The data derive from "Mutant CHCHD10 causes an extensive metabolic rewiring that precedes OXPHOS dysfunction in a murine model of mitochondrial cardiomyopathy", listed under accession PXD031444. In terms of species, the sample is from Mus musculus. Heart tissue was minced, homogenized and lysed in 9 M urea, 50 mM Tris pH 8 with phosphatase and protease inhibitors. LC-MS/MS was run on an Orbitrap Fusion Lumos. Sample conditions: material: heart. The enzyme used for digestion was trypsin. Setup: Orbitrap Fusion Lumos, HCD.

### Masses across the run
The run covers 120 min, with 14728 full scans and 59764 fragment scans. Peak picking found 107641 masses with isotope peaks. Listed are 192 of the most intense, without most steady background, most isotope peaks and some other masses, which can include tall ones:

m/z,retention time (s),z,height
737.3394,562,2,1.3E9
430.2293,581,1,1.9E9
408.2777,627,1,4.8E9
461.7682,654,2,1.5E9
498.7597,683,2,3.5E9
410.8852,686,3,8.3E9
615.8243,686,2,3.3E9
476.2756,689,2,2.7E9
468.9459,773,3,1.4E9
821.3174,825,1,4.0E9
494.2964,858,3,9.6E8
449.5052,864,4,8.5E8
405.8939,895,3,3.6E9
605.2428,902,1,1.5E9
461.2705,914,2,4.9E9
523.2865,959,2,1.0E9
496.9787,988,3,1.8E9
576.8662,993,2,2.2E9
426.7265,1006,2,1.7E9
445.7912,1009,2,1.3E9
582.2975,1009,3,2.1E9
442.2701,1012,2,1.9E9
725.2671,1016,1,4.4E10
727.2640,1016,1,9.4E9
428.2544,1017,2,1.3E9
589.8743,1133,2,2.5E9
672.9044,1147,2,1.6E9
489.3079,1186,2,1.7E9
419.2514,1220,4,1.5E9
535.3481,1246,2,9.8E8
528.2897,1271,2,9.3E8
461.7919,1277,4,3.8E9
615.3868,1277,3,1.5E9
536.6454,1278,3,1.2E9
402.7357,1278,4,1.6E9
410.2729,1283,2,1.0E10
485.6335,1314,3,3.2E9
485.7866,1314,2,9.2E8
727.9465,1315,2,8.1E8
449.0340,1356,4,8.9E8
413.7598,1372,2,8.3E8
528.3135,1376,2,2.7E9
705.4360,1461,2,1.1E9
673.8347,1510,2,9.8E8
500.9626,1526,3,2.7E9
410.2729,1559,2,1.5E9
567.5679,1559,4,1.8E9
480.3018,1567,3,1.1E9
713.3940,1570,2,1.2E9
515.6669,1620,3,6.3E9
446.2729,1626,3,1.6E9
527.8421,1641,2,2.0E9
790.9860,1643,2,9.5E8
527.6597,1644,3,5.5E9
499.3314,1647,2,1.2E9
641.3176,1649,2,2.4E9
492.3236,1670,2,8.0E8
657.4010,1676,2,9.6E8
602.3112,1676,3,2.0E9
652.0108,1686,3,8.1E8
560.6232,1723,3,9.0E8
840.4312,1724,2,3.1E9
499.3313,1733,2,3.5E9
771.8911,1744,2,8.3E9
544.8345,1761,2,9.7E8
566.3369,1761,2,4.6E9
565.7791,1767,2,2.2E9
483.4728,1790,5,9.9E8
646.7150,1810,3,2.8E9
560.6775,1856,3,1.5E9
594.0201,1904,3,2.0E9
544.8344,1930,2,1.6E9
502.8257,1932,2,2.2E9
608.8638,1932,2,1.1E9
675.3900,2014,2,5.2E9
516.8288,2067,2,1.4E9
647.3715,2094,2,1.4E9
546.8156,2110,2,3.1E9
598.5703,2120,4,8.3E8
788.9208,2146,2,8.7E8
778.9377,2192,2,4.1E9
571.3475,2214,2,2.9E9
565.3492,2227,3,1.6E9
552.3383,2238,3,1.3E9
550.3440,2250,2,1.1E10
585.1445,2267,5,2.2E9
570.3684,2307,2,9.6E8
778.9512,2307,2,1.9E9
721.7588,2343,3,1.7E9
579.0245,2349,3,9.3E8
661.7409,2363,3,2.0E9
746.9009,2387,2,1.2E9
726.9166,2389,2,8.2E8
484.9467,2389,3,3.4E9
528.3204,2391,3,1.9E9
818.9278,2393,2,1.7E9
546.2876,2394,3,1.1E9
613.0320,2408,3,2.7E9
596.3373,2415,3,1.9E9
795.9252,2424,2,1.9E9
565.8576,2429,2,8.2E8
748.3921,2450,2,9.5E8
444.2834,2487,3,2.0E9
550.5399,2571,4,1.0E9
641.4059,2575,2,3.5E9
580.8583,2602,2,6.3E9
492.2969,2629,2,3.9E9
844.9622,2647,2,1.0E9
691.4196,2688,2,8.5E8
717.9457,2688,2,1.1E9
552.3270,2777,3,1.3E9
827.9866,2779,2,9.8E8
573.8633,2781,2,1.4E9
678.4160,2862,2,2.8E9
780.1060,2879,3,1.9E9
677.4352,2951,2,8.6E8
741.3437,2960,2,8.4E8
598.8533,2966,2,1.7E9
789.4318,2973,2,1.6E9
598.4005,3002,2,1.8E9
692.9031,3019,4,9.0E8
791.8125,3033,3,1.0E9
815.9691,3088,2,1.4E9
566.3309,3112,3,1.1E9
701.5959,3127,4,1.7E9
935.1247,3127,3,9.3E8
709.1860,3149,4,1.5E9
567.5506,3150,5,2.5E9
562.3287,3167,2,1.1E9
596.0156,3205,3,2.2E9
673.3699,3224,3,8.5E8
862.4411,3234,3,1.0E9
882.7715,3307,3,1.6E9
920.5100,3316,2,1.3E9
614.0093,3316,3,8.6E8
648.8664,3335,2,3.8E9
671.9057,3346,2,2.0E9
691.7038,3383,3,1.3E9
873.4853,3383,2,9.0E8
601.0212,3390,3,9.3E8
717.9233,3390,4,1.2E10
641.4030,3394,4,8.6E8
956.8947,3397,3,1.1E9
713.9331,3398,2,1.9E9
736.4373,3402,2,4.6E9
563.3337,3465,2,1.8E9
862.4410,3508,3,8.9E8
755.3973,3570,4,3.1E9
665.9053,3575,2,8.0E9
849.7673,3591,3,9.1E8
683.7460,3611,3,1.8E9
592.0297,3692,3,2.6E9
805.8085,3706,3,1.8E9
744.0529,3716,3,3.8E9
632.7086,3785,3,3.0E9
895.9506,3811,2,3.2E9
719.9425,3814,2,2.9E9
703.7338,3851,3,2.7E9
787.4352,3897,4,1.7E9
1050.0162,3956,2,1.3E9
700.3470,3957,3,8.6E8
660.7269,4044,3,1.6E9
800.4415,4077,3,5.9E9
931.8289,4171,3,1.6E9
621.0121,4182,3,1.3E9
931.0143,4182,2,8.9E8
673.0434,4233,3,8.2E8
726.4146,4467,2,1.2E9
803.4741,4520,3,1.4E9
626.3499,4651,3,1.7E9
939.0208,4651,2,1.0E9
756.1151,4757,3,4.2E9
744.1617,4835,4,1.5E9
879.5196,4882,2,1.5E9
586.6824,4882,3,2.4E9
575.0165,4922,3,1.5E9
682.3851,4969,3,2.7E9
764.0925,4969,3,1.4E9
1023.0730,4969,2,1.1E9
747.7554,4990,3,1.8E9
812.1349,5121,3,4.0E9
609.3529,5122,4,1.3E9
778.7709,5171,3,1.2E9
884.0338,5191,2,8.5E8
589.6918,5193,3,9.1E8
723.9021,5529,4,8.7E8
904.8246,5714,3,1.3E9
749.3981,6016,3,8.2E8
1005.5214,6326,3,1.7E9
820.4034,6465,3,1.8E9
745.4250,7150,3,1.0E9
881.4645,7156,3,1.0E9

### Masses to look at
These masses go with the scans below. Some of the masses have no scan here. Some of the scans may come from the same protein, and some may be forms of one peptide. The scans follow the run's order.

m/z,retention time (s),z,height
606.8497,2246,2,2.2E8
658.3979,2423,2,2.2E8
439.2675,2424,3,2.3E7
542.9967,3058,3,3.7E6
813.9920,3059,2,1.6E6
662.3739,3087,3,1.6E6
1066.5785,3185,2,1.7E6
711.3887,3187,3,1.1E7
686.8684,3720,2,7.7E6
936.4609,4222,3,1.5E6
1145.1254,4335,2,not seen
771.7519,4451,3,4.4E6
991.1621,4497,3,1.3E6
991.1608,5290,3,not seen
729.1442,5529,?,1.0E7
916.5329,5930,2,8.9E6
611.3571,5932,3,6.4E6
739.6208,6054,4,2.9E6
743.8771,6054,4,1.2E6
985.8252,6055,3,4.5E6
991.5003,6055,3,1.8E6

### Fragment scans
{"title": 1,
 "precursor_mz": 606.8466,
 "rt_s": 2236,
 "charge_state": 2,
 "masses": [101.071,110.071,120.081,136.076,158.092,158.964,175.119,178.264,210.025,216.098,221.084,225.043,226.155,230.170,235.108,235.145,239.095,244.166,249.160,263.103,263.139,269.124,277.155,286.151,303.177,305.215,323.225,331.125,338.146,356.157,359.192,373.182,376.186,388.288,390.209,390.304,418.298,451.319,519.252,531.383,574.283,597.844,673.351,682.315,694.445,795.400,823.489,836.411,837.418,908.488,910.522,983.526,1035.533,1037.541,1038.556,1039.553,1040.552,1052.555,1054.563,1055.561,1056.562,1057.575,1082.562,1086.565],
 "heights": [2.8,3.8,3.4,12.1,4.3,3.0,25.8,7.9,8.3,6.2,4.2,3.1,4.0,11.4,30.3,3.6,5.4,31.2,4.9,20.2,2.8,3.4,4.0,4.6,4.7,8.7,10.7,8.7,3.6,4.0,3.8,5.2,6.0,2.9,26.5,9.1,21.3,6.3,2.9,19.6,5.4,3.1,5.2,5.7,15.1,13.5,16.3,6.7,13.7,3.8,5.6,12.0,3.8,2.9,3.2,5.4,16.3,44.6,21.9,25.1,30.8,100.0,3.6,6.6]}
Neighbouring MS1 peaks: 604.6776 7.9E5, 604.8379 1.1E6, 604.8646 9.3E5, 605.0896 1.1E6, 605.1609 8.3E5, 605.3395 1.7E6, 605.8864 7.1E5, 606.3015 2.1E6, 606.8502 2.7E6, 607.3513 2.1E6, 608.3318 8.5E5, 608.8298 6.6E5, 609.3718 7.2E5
Possible sequences:
* [TMTpro]-ILYESQR | 90%
Source protein: 2-oxoisovalerate dehydrogenase subunit alpha, mitochondrial (Bckdha, P50136)
Identified fragments: y3 (390.209), y1 (175.119), b1 (418.298), b2 (531.383), b4 (823.489), b3 (694.445), y6 (795.400), imm. Y (136.076), a1 (390.304), tag ion (305.215), y5 (682.315), b5 (910.522), y3-NH3 (373.182), y2 (303.177), y2-NH3 (286.151), y1-NH3 (158.092), precursor-H2O++ (597.844), y4 (519.252), imm. Q (101.071)

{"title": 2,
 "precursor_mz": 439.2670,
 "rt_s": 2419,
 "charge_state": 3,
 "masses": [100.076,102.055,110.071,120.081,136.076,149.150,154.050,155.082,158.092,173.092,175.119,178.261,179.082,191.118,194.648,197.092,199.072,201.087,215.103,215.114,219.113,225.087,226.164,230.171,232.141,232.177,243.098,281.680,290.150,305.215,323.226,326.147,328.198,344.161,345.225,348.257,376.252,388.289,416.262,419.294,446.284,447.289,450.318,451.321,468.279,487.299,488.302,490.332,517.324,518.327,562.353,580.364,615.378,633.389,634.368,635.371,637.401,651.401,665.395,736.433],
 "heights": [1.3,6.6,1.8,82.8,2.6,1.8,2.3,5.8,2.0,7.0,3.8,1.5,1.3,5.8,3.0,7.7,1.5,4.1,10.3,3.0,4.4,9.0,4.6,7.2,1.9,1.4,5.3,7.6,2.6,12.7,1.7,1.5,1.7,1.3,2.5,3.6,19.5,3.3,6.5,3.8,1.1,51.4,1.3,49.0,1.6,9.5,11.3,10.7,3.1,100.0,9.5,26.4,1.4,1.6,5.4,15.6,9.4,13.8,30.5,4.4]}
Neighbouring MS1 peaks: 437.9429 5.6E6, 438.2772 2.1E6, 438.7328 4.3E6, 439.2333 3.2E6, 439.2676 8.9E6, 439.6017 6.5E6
Possible sequences:
* [TMTpro]-AAAFAEK[TMTpro] | 99%
Source protein: Myomesin 2 (Myom2, Q14BI5)
Identified fragments: b3 (518.327), imm. F (120.081), b2 (447.289), y1 (451.321), b4 (665.395), y2 (580.364), b1 (376.252), y3 (651.401), tag ion (305.215), a3 (490.332), y2-H2O (562.353), a4 (637.401), y2-H2O++ (281.680), internal-AE-CO (173.092), imm. E (102.055), internal-AF-CO (191.118), y3-NH3 (634.368), y1++ (226.164), internal-AF (219.113), b5 (736.433), internal-AE (201.087), a2 (419.294), a1 (348.257), internal-AAF (290.150), y3-H2O (633.389)

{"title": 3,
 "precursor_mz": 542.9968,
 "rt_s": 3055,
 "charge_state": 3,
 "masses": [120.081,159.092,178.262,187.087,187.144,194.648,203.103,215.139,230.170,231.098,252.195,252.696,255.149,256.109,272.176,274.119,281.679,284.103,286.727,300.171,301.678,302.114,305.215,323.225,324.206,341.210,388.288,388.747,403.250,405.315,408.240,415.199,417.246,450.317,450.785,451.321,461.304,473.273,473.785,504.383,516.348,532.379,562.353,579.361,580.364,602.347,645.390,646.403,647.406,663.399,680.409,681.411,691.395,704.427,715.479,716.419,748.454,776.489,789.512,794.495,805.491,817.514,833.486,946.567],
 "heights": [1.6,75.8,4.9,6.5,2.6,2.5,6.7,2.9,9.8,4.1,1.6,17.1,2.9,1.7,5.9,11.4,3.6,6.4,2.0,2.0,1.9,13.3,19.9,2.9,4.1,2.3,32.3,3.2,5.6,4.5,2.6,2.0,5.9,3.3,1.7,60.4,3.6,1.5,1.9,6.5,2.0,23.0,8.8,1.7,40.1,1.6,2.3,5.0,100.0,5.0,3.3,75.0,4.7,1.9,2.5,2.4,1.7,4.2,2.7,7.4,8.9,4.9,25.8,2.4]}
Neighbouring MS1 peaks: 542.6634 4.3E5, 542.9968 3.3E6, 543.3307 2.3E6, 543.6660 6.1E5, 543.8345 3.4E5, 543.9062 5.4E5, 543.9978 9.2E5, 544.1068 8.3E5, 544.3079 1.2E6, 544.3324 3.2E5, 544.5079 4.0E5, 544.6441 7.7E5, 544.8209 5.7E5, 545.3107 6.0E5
Possible sequences:
* K[TMTpro]VDWLTEK[TMTpro] | 85%
* [TMTpro]-KVDWLTEK[TMTpro] | 5%
Same sequence; the site is what is uncertain.
Source protein: Eukaryotic initiation factor 4A-II (Eif4a2, P10630) (or a close relative)
Identified fragments (best match): b3 (647.406), imm. W (159.092), y3 (681.411), y1 (451.321), y2 (580.364), b4 (833.486), b2 (532.379), tag ion (305.215), internal-DW (302.114), internal-DW-CO (274.119), a4 (805.491), y2-H2O (562.353), y4 (794.495), internal-TE-CO (203.103), a2 (504.383), internal-WL-CO (272.176), b4++ (417.246), y3-H2O (663.399), a1 (405.315), y4-H2O (776.489), internal-TE (231.098), b3++ (324.206), y2-H2O++ (281.679), y4-H2O++ (388.747), internal-LT (215.139), internal-LT-CO (187.144), b4-H2O++ (408.240), b5 (946.567), y3++ (341.210), internal-DWL (415.199), internal-WL (300.171), b5++ (473.785)

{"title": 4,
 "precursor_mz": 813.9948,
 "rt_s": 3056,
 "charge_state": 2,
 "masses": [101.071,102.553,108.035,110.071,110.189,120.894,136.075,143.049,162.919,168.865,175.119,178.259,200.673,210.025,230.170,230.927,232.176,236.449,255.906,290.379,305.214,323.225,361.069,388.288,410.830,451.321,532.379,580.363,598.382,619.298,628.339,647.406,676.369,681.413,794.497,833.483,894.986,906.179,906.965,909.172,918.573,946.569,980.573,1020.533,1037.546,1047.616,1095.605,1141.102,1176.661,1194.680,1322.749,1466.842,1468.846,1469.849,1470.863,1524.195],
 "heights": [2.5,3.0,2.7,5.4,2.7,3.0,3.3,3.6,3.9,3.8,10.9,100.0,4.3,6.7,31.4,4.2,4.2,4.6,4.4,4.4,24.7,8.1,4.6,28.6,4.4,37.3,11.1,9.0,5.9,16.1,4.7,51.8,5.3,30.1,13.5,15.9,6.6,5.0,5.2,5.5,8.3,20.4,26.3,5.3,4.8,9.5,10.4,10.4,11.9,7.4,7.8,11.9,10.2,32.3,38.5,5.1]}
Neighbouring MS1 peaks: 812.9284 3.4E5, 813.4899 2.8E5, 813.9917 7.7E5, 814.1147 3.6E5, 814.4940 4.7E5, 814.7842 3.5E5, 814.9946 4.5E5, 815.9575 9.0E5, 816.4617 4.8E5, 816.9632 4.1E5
The same neutral mass as scan 3, in a different charge state and at about the same time. The peaks in common include that scan's b2, b3, b4, b5, y1, y2, y3 and y4.
Possible sequences:
* K[TMTpro]VDWLTEK[TMTpro] | 65%
* [TMTpro]-KVDWLTEK[TMTpro] | 30%
Same sequence; the site is what is uncertain.
Source protein: Eukaryotic initiation factor 4A-II (Eif4a2, P10630) (or a close relative)
Identified fragments (best match): b3 (647.406), y1 (451.321), y3 (681.413), y5 (980.573), tag ion (305.214), b5 (946.569), b4 (833.483), y4 (794.497), b7 (1176.661), b2 (532.379), y6 (1095.605), b6 (1047.616), y2 (580.363), a5 (918.573), y7 (1194.680)

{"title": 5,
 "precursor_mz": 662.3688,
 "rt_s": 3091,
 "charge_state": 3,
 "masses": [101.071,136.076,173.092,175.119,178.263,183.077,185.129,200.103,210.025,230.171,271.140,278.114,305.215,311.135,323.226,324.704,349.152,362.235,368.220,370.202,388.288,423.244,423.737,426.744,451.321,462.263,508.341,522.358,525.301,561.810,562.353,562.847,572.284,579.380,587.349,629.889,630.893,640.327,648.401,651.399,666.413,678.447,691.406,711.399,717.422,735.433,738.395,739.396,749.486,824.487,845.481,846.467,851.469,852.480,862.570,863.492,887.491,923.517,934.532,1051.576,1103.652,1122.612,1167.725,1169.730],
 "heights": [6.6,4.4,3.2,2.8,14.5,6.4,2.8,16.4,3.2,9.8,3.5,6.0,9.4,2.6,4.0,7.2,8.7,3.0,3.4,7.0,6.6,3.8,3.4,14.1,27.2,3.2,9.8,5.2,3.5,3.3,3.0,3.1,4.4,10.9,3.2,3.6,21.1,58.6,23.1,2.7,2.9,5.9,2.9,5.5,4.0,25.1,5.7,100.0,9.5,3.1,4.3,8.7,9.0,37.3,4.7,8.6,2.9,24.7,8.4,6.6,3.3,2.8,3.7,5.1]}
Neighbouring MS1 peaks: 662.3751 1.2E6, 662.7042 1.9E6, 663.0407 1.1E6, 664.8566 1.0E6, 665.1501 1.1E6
Possible sequences:
* [TMTpro]-GYDVIAQAQSGT[Dehydrated]GK[TMTpro] | 55%
* [TMTpro]-GYDVIAQAQS[Dehydrated]GTGK[TMTpro] | 35%
Same sequence; the site is what is uncertain.
Source protein: Eukaryotic initiation factor 4A-II (Eif4a2, P10630) (or a close relative)
Identified fragments (best match): b4 (739.396), b3 (640.327), b5 (852.480), y1 (451.321), y5 (735.433), b6 (923.517), y4 (648.401), internal-AQ (200.103), y2 (508.341), tag ion (305.215), y6-NH3 (846.467), y6 (863.492), y7 (934.532), y4++ (324.704), imm. Q (101.071), b7 (1051.576), a4 (711.399), imm. Y (136.076), y6-H2O (845.481), y5-H2O (717.422), y6-H2O++ (423.244), b2 (525.301), internal-AQA (271.140), y5++ (368.220), y6-NH3++ (423.737), a5 (824.487), b1 (362.235), internal-IA (185.129), b8 (1122.612)

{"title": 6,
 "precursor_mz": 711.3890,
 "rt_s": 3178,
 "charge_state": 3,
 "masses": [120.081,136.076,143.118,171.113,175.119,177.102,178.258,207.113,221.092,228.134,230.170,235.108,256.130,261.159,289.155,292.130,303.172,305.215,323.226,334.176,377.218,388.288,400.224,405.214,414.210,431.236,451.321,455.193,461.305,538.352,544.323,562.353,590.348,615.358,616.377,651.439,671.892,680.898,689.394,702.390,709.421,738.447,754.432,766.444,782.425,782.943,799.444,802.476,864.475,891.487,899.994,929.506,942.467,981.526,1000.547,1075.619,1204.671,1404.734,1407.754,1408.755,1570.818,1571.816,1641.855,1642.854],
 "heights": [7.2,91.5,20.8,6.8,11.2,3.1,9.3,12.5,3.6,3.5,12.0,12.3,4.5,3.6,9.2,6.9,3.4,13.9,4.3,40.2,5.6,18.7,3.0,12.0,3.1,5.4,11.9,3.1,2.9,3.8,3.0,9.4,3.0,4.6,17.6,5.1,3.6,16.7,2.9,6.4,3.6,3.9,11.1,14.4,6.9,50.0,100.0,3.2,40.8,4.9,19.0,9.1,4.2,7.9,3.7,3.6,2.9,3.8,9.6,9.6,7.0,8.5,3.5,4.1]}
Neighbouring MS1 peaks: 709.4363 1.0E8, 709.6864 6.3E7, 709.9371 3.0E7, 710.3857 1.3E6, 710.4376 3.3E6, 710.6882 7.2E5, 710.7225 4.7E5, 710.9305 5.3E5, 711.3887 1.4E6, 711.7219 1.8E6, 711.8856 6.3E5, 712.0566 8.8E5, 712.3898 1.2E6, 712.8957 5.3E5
Possible sequences:
* GIYAYGFEK[TMTpro]PSAIQQR | 99%
Source protein: Eukaryotic initiation factor 4A-II (Eif4a2, P10630) (or a close relative)
Identified fragments: y7 (799.444), imm. Y (136.076), y11++ (782.943), y12++ (864.475), b3 (334.176), a2 (143.118), y13++ (899.994), y8++ (616.377), y9++ (680.898), internal-GFEK[TMTpro] (766.444), tag ion (305.215), internal-YA-CO (207.113), internal-YA (235.108), b4 (405.214), y1 (175.119), y10++ (754.432), internal-EK[TMTpro] (562.353), b12-NH3 (1571.816), y14++ (981.526), imm. F (120.081), b12-H2O (1570.818), internal-AYG (292.130), b2 (171.113), y6 (702.390), a4 (377.218), y3 (431.236), y13-NH3++ (891.487), y5 (615.358), internal-PSA (256.130), internal-YG (221.092), y9-H2O++ (671.892), internal-FEK[TMTpro] (709.421), y3-NH3 (414.210), internal-YAYG (455.193), y7++ (400.224), y4 (544.323)

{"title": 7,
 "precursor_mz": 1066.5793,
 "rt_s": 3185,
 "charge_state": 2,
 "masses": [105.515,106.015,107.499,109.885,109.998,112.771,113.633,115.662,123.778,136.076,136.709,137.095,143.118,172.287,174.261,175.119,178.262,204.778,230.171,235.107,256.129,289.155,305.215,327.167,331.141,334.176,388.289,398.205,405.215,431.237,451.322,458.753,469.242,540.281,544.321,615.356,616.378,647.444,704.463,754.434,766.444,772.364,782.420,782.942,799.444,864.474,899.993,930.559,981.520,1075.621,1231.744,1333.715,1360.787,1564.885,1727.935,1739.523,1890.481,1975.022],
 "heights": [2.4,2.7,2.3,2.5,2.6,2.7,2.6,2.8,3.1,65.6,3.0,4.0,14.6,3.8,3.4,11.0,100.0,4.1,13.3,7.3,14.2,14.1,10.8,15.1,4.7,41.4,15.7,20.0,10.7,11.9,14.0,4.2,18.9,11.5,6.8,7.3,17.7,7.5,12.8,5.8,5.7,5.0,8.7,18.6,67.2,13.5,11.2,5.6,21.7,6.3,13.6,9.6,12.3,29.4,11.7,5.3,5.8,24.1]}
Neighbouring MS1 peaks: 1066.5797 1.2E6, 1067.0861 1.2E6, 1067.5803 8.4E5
Same neutral mass as scan 6, at another charge and at about the same time. Recurring here: that scan's y5, y7, y8++, y10++, y11++, y12++, y13++ and y14++.
Possible sequences:
* GIYAYGFEK[TMTpro]PSAIQQR | 99%
Source protein: Eukaryotic initiation factor 4A-II (Eif4a2, P10630) (or a close relative)
Identified fragments: y7 (799.444), imm. Y (136.076), b3 (334.176), y11 (1564.885), y14++ (981.520), y11++ (782.942), y8++ (616.378), a2 (143.118), internal-PSA (256.129), y8 (1231.744), y12++ (864.474), y9 (1360.787), y3 (431.237), y12 (1727.935), y13++ (899.993), y1 (175.119), tag ion (305.215), b4 (405.215), b9 (1333.715), y7-NH3 (782.420), y5 (615.356), internal-YA (235.107), y4 (544.321), y10++ (754.434), internal-GFEK[TMTpro] (766.444), b7 (772.364)

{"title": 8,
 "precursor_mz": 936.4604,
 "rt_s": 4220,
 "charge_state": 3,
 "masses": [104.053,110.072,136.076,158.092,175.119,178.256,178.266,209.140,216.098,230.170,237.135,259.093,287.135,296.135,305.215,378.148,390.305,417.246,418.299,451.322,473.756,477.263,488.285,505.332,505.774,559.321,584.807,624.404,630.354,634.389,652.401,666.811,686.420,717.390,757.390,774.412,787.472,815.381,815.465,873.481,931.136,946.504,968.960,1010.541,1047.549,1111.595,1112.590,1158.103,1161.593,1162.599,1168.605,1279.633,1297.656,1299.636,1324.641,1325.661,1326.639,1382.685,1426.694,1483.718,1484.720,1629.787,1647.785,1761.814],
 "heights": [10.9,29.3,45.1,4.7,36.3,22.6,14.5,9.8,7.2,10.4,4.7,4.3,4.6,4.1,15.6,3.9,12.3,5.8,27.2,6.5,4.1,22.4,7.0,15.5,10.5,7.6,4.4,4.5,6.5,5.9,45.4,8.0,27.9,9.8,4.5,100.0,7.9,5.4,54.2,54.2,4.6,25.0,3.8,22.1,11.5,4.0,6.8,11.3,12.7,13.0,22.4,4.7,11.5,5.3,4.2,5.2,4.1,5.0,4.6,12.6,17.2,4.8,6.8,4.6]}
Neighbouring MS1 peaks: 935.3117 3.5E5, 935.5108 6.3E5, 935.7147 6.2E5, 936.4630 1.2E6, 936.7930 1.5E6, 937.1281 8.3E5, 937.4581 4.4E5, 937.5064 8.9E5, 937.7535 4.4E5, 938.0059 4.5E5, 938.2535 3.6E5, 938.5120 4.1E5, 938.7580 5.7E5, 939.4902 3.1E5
Possible sequences:
* [TMTpro]-ISFYMTNYGEEGTHVGSAAALER | 99%
Source protein: 2-oxoisovalerate dehydrogenase subunit alpha, mitochondrial (Bckdha, P50136)
Identified fragments: y8 (774.412), b4 (815.465), y9 (873.481), b3 (652.401), imm. Y (136.076), y1 (175.119), imm. H (110.072), b1 (418.299), b5 (946.504), y12 (1168.605), y10 (1010.541), y15 13C (1484.720), tag ion (305.215), b2 (505.332), b7 13C (1162.599), b7 (1161.593), y15 (1483.718), a1 (390.305), y13 (1297.656), b6 (1047.549), imm. M (104.053), y10++ (505.774), internal-HV-CO (209.140), y7 (717.390), a4 (787.472), y5 (559.321), internal-TN (216.098), y4 (488.285), y6 (630.354), b3-H2O (634.389), y3 (417.246), y16-NH3++ (815.381), y13-H2O (1279.633), internal-HV (237.135), y1-NH3 (158.092), y14 (1426.694), y2-NH3 (287.135), y8-NH3 (757.390), a3 (624.404), y12++ (584.807), internal-EE (259.093), internal-GTH (296.135), y11 (1111.595)

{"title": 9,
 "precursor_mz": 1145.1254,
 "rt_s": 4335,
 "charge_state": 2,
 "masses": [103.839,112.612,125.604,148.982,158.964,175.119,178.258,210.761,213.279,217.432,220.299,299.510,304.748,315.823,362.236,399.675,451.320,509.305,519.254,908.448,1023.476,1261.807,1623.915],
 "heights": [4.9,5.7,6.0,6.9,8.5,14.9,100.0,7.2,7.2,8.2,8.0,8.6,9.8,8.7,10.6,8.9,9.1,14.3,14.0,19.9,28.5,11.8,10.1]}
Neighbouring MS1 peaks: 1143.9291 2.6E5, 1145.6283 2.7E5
Possible sequences:
* [TMTpro]-GFPIK[TMTpro]DDFLEQSER | 90%
Source protein: Alpha-2-antiplasmin (Serpinf2, Q61247)
Identified fragments: y8 (1023.476), y7 (908.448), y1 (175.119), b2 (509.305), y4 (519.254), b1 (362.236)

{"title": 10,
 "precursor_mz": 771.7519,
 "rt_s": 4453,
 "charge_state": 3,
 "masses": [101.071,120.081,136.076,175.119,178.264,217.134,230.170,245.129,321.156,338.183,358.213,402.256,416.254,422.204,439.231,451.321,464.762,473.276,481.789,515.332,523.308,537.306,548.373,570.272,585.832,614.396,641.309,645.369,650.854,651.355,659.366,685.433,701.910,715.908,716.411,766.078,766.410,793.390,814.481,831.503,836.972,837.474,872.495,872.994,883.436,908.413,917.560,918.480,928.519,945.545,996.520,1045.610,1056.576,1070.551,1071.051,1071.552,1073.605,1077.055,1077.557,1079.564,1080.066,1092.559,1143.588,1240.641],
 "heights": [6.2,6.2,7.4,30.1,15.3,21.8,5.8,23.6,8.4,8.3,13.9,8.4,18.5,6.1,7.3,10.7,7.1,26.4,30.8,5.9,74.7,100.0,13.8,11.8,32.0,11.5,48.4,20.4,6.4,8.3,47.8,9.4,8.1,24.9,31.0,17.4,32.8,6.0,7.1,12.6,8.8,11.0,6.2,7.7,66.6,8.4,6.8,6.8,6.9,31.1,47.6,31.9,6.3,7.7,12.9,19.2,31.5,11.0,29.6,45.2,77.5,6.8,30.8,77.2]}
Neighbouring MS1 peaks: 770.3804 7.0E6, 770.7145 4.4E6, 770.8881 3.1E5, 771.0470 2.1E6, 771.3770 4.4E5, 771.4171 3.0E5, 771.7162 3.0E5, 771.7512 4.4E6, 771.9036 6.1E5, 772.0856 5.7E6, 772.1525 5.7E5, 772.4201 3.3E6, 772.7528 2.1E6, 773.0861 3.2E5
Possible sequences:
* [TMTpro]-RAVAENQPFLIEAMTYR | 99%
Source protein: 2-oxoisovalerate dehydrogenase subunit alpha, mitochondrial (Bckdha, P50136)
Identified fragments: b7++ (537.306), y10 (1240.641), y7 (883.436), y5 (641.309), b9++ (659.366), y8 (996.520), precursor-NH3+++ 13C (766.410), b8++ (585.832), a7 (1045.610), b7 (1073.605), b6 (945.545), b10++ 13C (716.411), y9 (1143.588), y1 (175.119), b6++ (473.276), b10++ (715.908), internal-PF (245.129), internal-PF-CO (217.134), b5++ (416.254), precursor-NH3+++ (766.078), internal-PFL (358.213), b5 (831.503), y4 (570.272), b3-NH3 (614.396), b12++ 13C (837.474), b4-NH3 (685.433), b12++ (836.972), y5++ (321.156), b9-NH3++ 13C (651.355), y2 (338.183), b13++ 13C (872.994), imm. Y (136.076), y3 (439.231), b5-NH3 (814.481), b6-NH3++ (464.762), b6-NH3 (928.519), b9-NH3++ (650.854), b7-NH3 (1056.576), b13++ (872.495), imm. F (120.081), imm. Q (101.071), y3-NH3 (422.204), b2-NH3 (515.332)

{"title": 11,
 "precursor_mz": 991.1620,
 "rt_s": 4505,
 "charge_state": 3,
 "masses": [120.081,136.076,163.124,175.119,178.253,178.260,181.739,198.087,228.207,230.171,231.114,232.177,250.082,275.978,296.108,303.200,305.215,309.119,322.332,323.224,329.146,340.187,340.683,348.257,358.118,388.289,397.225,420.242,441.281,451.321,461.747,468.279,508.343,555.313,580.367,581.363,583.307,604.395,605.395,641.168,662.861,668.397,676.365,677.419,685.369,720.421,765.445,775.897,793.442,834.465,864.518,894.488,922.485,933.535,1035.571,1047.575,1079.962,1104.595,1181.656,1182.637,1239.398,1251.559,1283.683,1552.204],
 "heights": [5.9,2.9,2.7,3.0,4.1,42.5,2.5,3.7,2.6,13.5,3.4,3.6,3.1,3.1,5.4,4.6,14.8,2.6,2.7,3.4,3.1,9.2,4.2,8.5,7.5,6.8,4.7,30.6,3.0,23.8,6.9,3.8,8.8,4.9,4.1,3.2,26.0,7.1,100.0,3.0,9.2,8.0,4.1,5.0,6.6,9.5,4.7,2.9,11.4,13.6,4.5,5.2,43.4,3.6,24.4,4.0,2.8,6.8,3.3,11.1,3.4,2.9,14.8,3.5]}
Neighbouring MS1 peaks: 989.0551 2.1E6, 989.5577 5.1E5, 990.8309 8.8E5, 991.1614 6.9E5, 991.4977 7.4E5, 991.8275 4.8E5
Possible sequences:
* [TMTpro]-DYPLELFM[Oxidation]SQC[Carbamidomethyl]YGNVNDPGK[TMTpro] | 90%
Source protein: 2-oxoisovalerate dehydrogenase subunit alpha, mitochondrial (Bckdha, P50136)
Identified fragments: y3 (605.395), b5 (922.485), b1 (420.242), b2 (583.307), b6 (1035.571), y1 (451.321), tag ion (305.215), y5 (834.465), b4 (793.442), b7 (1182.637), y4 (720.421), internal-PLE (340.187), y2 (508.343), y8 (1104.595), imm. F (120.081), a5 (894.488), a2 (555.313), a4 (765.445), y3++ (303.200), y7 (1047.575), y6 (933.535), internal-VND (329.146), imm. Y (136.076)

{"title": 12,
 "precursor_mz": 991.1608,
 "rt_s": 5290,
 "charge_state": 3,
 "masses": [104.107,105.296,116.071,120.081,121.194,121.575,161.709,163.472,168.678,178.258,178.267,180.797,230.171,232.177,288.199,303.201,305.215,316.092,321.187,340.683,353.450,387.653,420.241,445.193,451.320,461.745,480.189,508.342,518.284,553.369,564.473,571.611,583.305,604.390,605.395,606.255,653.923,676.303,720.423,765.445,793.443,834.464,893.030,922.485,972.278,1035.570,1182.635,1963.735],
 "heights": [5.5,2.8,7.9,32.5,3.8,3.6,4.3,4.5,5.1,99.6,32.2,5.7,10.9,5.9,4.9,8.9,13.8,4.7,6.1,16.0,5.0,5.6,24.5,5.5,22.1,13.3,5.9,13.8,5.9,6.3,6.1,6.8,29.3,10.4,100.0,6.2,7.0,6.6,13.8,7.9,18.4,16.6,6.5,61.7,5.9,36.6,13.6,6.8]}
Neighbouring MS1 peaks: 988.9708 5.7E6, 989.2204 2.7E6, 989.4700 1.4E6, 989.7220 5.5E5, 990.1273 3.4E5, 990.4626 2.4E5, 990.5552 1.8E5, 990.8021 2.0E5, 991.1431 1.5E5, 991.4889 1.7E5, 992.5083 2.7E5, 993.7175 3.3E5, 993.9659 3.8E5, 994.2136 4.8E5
Same precursor as scan 11, but 13 min later. Shared peaks include scan 11's b6, b7, y1, y2, y3, y3++, y4 and y5.
Possible sequences:
* [TMTpro]-DYPLELFM[Oxidation]SQC[Carbamidomethyl]YGNVNDPGK[TMTpro] | 90%
Source protein: 2-oxoisovalerate dehydrogenase subunit alpha, mitochondrial (Bckdha, P50136)
Identified fragments: y3 (605.395), b5 (922.485), b6 (1035.570), imm. F (120.081), b2 (583.305), b1 (420.241), y1 (451.320), b4 (793.443), y5 (834.464), y4 (720.423), tag ion (305.215), y2 (508.342), b7 (1182.635), y3++ (303.201), a4 (765.445)

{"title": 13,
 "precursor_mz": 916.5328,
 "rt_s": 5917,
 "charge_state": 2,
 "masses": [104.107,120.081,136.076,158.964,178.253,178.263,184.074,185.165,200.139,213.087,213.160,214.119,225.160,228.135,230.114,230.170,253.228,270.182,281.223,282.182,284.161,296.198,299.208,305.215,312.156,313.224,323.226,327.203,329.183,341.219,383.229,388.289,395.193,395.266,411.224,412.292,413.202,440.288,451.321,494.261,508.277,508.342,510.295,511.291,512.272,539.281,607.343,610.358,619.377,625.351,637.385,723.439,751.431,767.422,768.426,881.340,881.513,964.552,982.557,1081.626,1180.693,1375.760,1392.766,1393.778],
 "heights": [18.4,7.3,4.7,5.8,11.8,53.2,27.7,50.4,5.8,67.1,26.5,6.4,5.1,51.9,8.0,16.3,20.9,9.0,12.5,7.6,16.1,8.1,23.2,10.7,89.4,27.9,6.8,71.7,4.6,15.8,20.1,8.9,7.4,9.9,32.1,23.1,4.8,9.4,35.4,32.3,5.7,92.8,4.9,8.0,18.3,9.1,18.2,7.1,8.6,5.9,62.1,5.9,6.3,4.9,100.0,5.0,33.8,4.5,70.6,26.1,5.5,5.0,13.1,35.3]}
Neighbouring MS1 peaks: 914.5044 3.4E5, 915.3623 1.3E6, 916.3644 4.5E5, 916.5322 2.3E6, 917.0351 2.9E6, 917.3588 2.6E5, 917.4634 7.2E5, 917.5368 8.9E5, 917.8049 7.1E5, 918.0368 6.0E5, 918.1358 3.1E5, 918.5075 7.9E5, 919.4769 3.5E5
Possible sequences:
* VIGGLPDVVTIMEGK[TMTpro] | 99%
Source protein: Myomesin 2 (Myom2, Q14BI5)
Identified fragments: y4 (768.426), y2 (508.342), internal-PDV (312.156), b4 (327.203), y6 (982.557), internal-PD (213.087), y3 (637.385), internal-IGG (228.135), a2 (185.165), y1 (451.321), y5 (881.513), internal-PDVV (411.224), b2 (213.160), y7 (1081.626), a4 (299.208), a5 (412.292), internal-PDVVT (512.272), internal-IGGL (341.219), y10 (1392.766), tag ion (305.215), b5 (440.288), b3 (270.182), y3-H2O (619.377), b8 (751.431), a8 (723.439), y8 (1180.693), y10-NH3 (1375.760), y6-H2O (964.552)

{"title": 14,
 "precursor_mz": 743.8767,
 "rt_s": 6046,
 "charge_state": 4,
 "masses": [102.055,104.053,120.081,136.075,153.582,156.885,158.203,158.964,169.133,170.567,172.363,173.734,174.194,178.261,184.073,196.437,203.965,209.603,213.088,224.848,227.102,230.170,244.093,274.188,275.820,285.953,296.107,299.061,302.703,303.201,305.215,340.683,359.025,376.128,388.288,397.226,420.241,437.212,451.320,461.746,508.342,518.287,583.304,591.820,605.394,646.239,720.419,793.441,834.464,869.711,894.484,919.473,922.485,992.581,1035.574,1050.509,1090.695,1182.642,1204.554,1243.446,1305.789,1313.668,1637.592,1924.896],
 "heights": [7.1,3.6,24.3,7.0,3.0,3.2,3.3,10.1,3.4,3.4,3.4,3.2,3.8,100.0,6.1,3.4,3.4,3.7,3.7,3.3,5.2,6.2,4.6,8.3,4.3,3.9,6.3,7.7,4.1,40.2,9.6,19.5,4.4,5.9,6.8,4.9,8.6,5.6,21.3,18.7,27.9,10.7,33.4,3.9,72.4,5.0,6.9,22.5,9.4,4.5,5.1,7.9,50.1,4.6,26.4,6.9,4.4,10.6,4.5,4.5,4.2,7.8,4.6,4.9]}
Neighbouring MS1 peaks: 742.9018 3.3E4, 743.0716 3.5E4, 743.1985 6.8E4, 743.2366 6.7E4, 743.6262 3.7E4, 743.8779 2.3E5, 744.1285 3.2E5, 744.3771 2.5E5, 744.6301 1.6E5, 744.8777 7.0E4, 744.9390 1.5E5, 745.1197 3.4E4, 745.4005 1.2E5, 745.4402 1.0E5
Possible sequences:
* [TMTpro]-DYPLELFM[Oxidation]SQC[Carbamidomethyl]YGNVNDPGK[TMTpro] with an M+1 precursor | 85%
* [TMTpro]-DYPLELFM[Oxidation]SQC[Carbamidomethyl]YGN[Deamidated]VNDPGK[TMTpro] | 5%
A deamidated peptide is hard to tell from a heavier isotope of the unmodified one.
Source protein: 2-oxoisovalerate dehydrogenase subunit alpha, mitochondrial (Bckdha, P50136)
Identified fragments (best match): y3 (605.394), b5 (922.485), y3++ (303.201), b2 (583.304), y2 (508.342), b6 (1035.574), imm. F (120.081), b4 (793.441), y1 (451.320), b7 (1182.642), tag ion (305.215), y5 (834.464), b1 (420.241), imm. E (102.055), imm. Y (136.075), y4 (720.419), internal-SQC[Carbamidomethyl] (376.128), a5 (894.484), internal-DP (213.088), imm. M (104.053)

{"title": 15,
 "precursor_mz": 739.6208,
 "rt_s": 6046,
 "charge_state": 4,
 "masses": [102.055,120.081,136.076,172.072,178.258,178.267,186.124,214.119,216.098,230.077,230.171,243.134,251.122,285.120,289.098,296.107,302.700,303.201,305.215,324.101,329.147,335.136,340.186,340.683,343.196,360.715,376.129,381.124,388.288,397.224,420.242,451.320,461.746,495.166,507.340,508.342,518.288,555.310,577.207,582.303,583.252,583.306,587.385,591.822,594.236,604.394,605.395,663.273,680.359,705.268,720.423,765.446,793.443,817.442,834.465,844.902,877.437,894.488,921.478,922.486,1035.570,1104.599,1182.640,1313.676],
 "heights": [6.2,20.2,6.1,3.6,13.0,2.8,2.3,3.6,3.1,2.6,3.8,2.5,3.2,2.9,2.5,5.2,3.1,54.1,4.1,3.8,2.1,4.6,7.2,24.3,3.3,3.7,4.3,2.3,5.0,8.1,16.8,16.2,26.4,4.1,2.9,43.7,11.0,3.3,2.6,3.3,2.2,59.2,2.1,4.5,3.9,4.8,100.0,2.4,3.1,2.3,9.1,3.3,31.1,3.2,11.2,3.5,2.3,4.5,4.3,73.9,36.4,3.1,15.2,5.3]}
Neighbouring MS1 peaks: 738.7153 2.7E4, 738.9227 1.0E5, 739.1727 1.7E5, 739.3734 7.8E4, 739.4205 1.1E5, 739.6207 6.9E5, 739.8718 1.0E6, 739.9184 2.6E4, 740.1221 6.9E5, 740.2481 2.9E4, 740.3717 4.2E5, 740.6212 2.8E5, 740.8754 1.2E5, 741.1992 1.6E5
Relative to scan 12, the neutral mass is about 16.01 Da lighter. Shared peaks include that scan's b6, b7, y1, y2, y3, y3++, y4 and y5.
Possible sequences:
* [TMTpro]-DYPLELFMSQC[Carbamidomethyl]YGNVNDPGK[TMTpro] | 99%
Source protein: 2-oxoisovalerate dehydrogenase subunit alpha, mitochondrial (Bckdha, P50136)
Identified fragments: y3 (605.395), b5 (922.486), b2 (583.306), y3++ (303.201), y2 (508.342), b6 (1035.570), b4 (793.443), imm. F (120.081), b1 (420.242), y1 (451.320), b7 (1182.640), y5 (834.465), y4 (720.423), internal-PLE (340.186), imm. E (102.055), imm. Y (136.076), b8 (1313.676), internal-C[Carbamidomethyl]Y-CO (296.107), internal-YGN (335.136), a5 (894.488), internal-SQC[Carbamidomethyl] (376.129), tag ion (305.215), internal-C[Carbamidomethyl]YGN (495.166), internal-C[Carbamidomethyl]Y (324.101), y4++ (360.715), internal-NV (214.119), internal-GN (172.072), a2 (555.310), a4 (765.446), y5-NH3 (817.442), b3 (680.359), internal-SQ (216.098), y8 (1104.599), internal-ND (230.077), internal-LE (243.134), internal-QC[Carbamidomethyl] (289.098), internal-NV-CO (186.124), internal-C[Carbamidomethyl]YG (381.124), internal-VND (329.147), y3-H2O (587.385)

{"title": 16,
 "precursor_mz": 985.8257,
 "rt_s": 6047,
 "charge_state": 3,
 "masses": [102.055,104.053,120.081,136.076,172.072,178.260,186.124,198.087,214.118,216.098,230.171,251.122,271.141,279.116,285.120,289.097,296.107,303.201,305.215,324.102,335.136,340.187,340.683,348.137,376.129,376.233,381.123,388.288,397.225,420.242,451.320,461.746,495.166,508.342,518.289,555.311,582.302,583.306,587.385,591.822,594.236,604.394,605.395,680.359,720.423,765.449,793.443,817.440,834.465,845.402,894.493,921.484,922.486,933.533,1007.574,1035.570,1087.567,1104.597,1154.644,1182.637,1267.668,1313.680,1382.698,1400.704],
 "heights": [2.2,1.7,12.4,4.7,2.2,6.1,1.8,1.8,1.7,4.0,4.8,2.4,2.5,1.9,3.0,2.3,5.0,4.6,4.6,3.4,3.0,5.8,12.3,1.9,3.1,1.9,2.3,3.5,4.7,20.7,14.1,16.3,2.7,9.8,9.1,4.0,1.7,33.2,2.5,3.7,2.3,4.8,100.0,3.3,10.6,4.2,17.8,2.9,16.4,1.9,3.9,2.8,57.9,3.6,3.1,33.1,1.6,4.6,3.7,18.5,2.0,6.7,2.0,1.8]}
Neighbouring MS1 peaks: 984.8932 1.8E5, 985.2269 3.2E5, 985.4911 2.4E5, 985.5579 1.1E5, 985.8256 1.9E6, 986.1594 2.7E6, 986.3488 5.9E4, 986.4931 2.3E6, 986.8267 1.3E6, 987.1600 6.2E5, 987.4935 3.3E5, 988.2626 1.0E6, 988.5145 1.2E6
The same neutral mass as scan 15, in a different charge state and at about the same time. Shared peaks include that scan's b8, y1, y2, y3, y3++, y4, y5 and y8.
Possible sequences:
* [TMTpro]-DYPLELFMSQC[Carbamidomethyl]YGNVNDPGK[TMTpro] | 99%
Source protein: 2-oxoisovalerate dehydrogenase subunit alpha, mitochondrial (Bckdha, P50136)
Identified fragments: y3 (605.395), b5 (922.486), b2 (583.306), b6 (1035.570), b1 (420.242), b7 (1182.637), b4 (793.443), y5 (834.465), y1 (451.320), imm. F (120.081), y4 (720.423), y2 (508.342), b8 (1313.680), internal-PLE (340.187), internal-C[Carbamidomethyl]Y-CO (296.107), imm. Y (136.076), tag ion (305.215), y8 (1104.597), y3++ (303.201), a4 (765.449), internal-SQ (216.098), a2 (555.311), a5 (894.493), a7 (1154.644), y6 (933.533), internal-C[Carbamidomethyl]Y (324.102), b3 (680.359), internal-SQC[Carbamidomethyl] (376.129), a6 (1007.574), internal-YGN (335.136), y5-NH3 (817.440), internal-C[Carbamidomethyl]YGN (495.166), y3-H2O (587.385), internal-GNV (271.141), internal-FM-CO (251.122), internal-QC[Carbamidomethyl] (289.097), internal-C[Carbamidomethyl]YG (381.123), imm. E (102.055), internal-GN (172.072), y9 (1267.668), b9-H2O (1382.698), internal-FM (279.116), internal-NV-CO (186.124), b9 (1400.704), internal-SQ-H2O (198.087), internal-NV (214.118), imm. M (104.053), y8-NH3 (1087.567)

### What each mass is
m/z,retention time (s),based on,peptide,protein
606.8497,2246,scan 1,[TMTpro]-ILYESQR,Bckdha
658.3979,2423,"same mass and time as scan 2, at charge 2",[TMTpro]-AAAFAEK[TMTpro],Myom2
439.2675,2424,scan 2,[TMTpro]-AAAFAEK[TMTpro],Myom2
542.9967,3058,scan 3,K[TMTpro]VDWLTEK[TMTpro] (site uncertain),Eif4a2 (or a close relative)
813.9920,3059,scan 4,K[TMTpro]VDWLTEK[TMTpro] (site uncertain),Eif4a2 (or a close relative)
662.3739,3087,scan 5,[TMTpro]-GYDVIAQAQSGT[Dehydrated]GK[TMTpro] (site uncertain),Eif4a2 (or a close relative)
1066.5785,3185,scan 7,GIYAYGFEK[TMTpro]PSAIQQR,Eif4a2 (or a close relative)
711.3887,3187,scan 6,GIYAYGFEK[TMTpro]PSAIQQR,Eif4a2 (or a close relative)
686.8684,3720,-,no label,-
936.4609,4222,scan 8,[TMTpro]-ISFYMTNYGEEGTHVGSAAALER,Bckdha
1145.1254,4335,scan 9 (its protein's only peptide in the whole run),[TMTpro]-GFPIK[TMTpro]DDFLEQSER,Serpinf2 (rests on one peptide)
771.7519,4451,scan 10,[TMTpro]-RAVAENQPFLIEAMTYR,Bckdha
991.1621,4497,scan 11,[TMTpro]-DYPLELFM[Oxidation]SQC[Carbamidomethyl]YGNVNDPGK[TMTpro],Bckdha
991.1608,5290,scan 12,[TMTpro]-DYPLELFM[Oxidation]SQC[Carbamidomethyl]YGNVNDPGK[TMTpro],Bckdha
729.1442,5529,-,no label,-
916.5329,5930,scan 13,VIGGLPDVVTIMEGK[TMTpro],Myom2
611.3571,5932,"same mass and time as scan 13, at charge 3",VIGGLPDVVTIMEGK[TMTpro],Myom2
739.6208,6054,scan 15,[TMTpro]-DYPLELFMSQC[Carbamidomethyl]YGNVNDPGK[TMTpro],Bckdha
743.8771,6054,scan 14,[TMTpro]-DYPLELFM[Oxidation]SQC[Carbamidomethyl]YGNVNDPGK[TMTpro] with an M+1 precursor,Bckdha
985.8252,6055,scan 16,[TMTpro]-DYPLELFMSQC[Carbamidomethyl]YGNVNDPGK[TMTpro],Bckdha
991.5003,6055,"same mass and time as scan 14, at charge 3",[TMTpro]-DYPLELFM[Oxidation]SQC[Carbamidomethyl]YGNVNDPGK[TMTpro] with an M+1 precursor,Bckdha

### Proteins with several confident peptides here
- Scans 1, 8, 10, 11, 12, 14, 15 and 16: 4 peptides of 2-oxoisovalerate dehydrogenase subunit alpha, mitochondrial (Bckdha, P50136). These scans cover residues 115-121, 125-147, 165-184 and 313-329 of its 442 residues.
- Scans 2 and 13: 2 peptides of Myomesin 2 (Myom2, Q14BI5). These scans cover residues 1335-1341 and 1346-1360 of its 1463 residues.
- Scans 3, 4, 5, 6 and 7: 3 peptides of Eukaryotic initiation factor 4A-II (Eif4a2, P10630). These scans cover residues 47-62, 70-83 and 285-292 of its 407 residues. Each could also come from a close relative.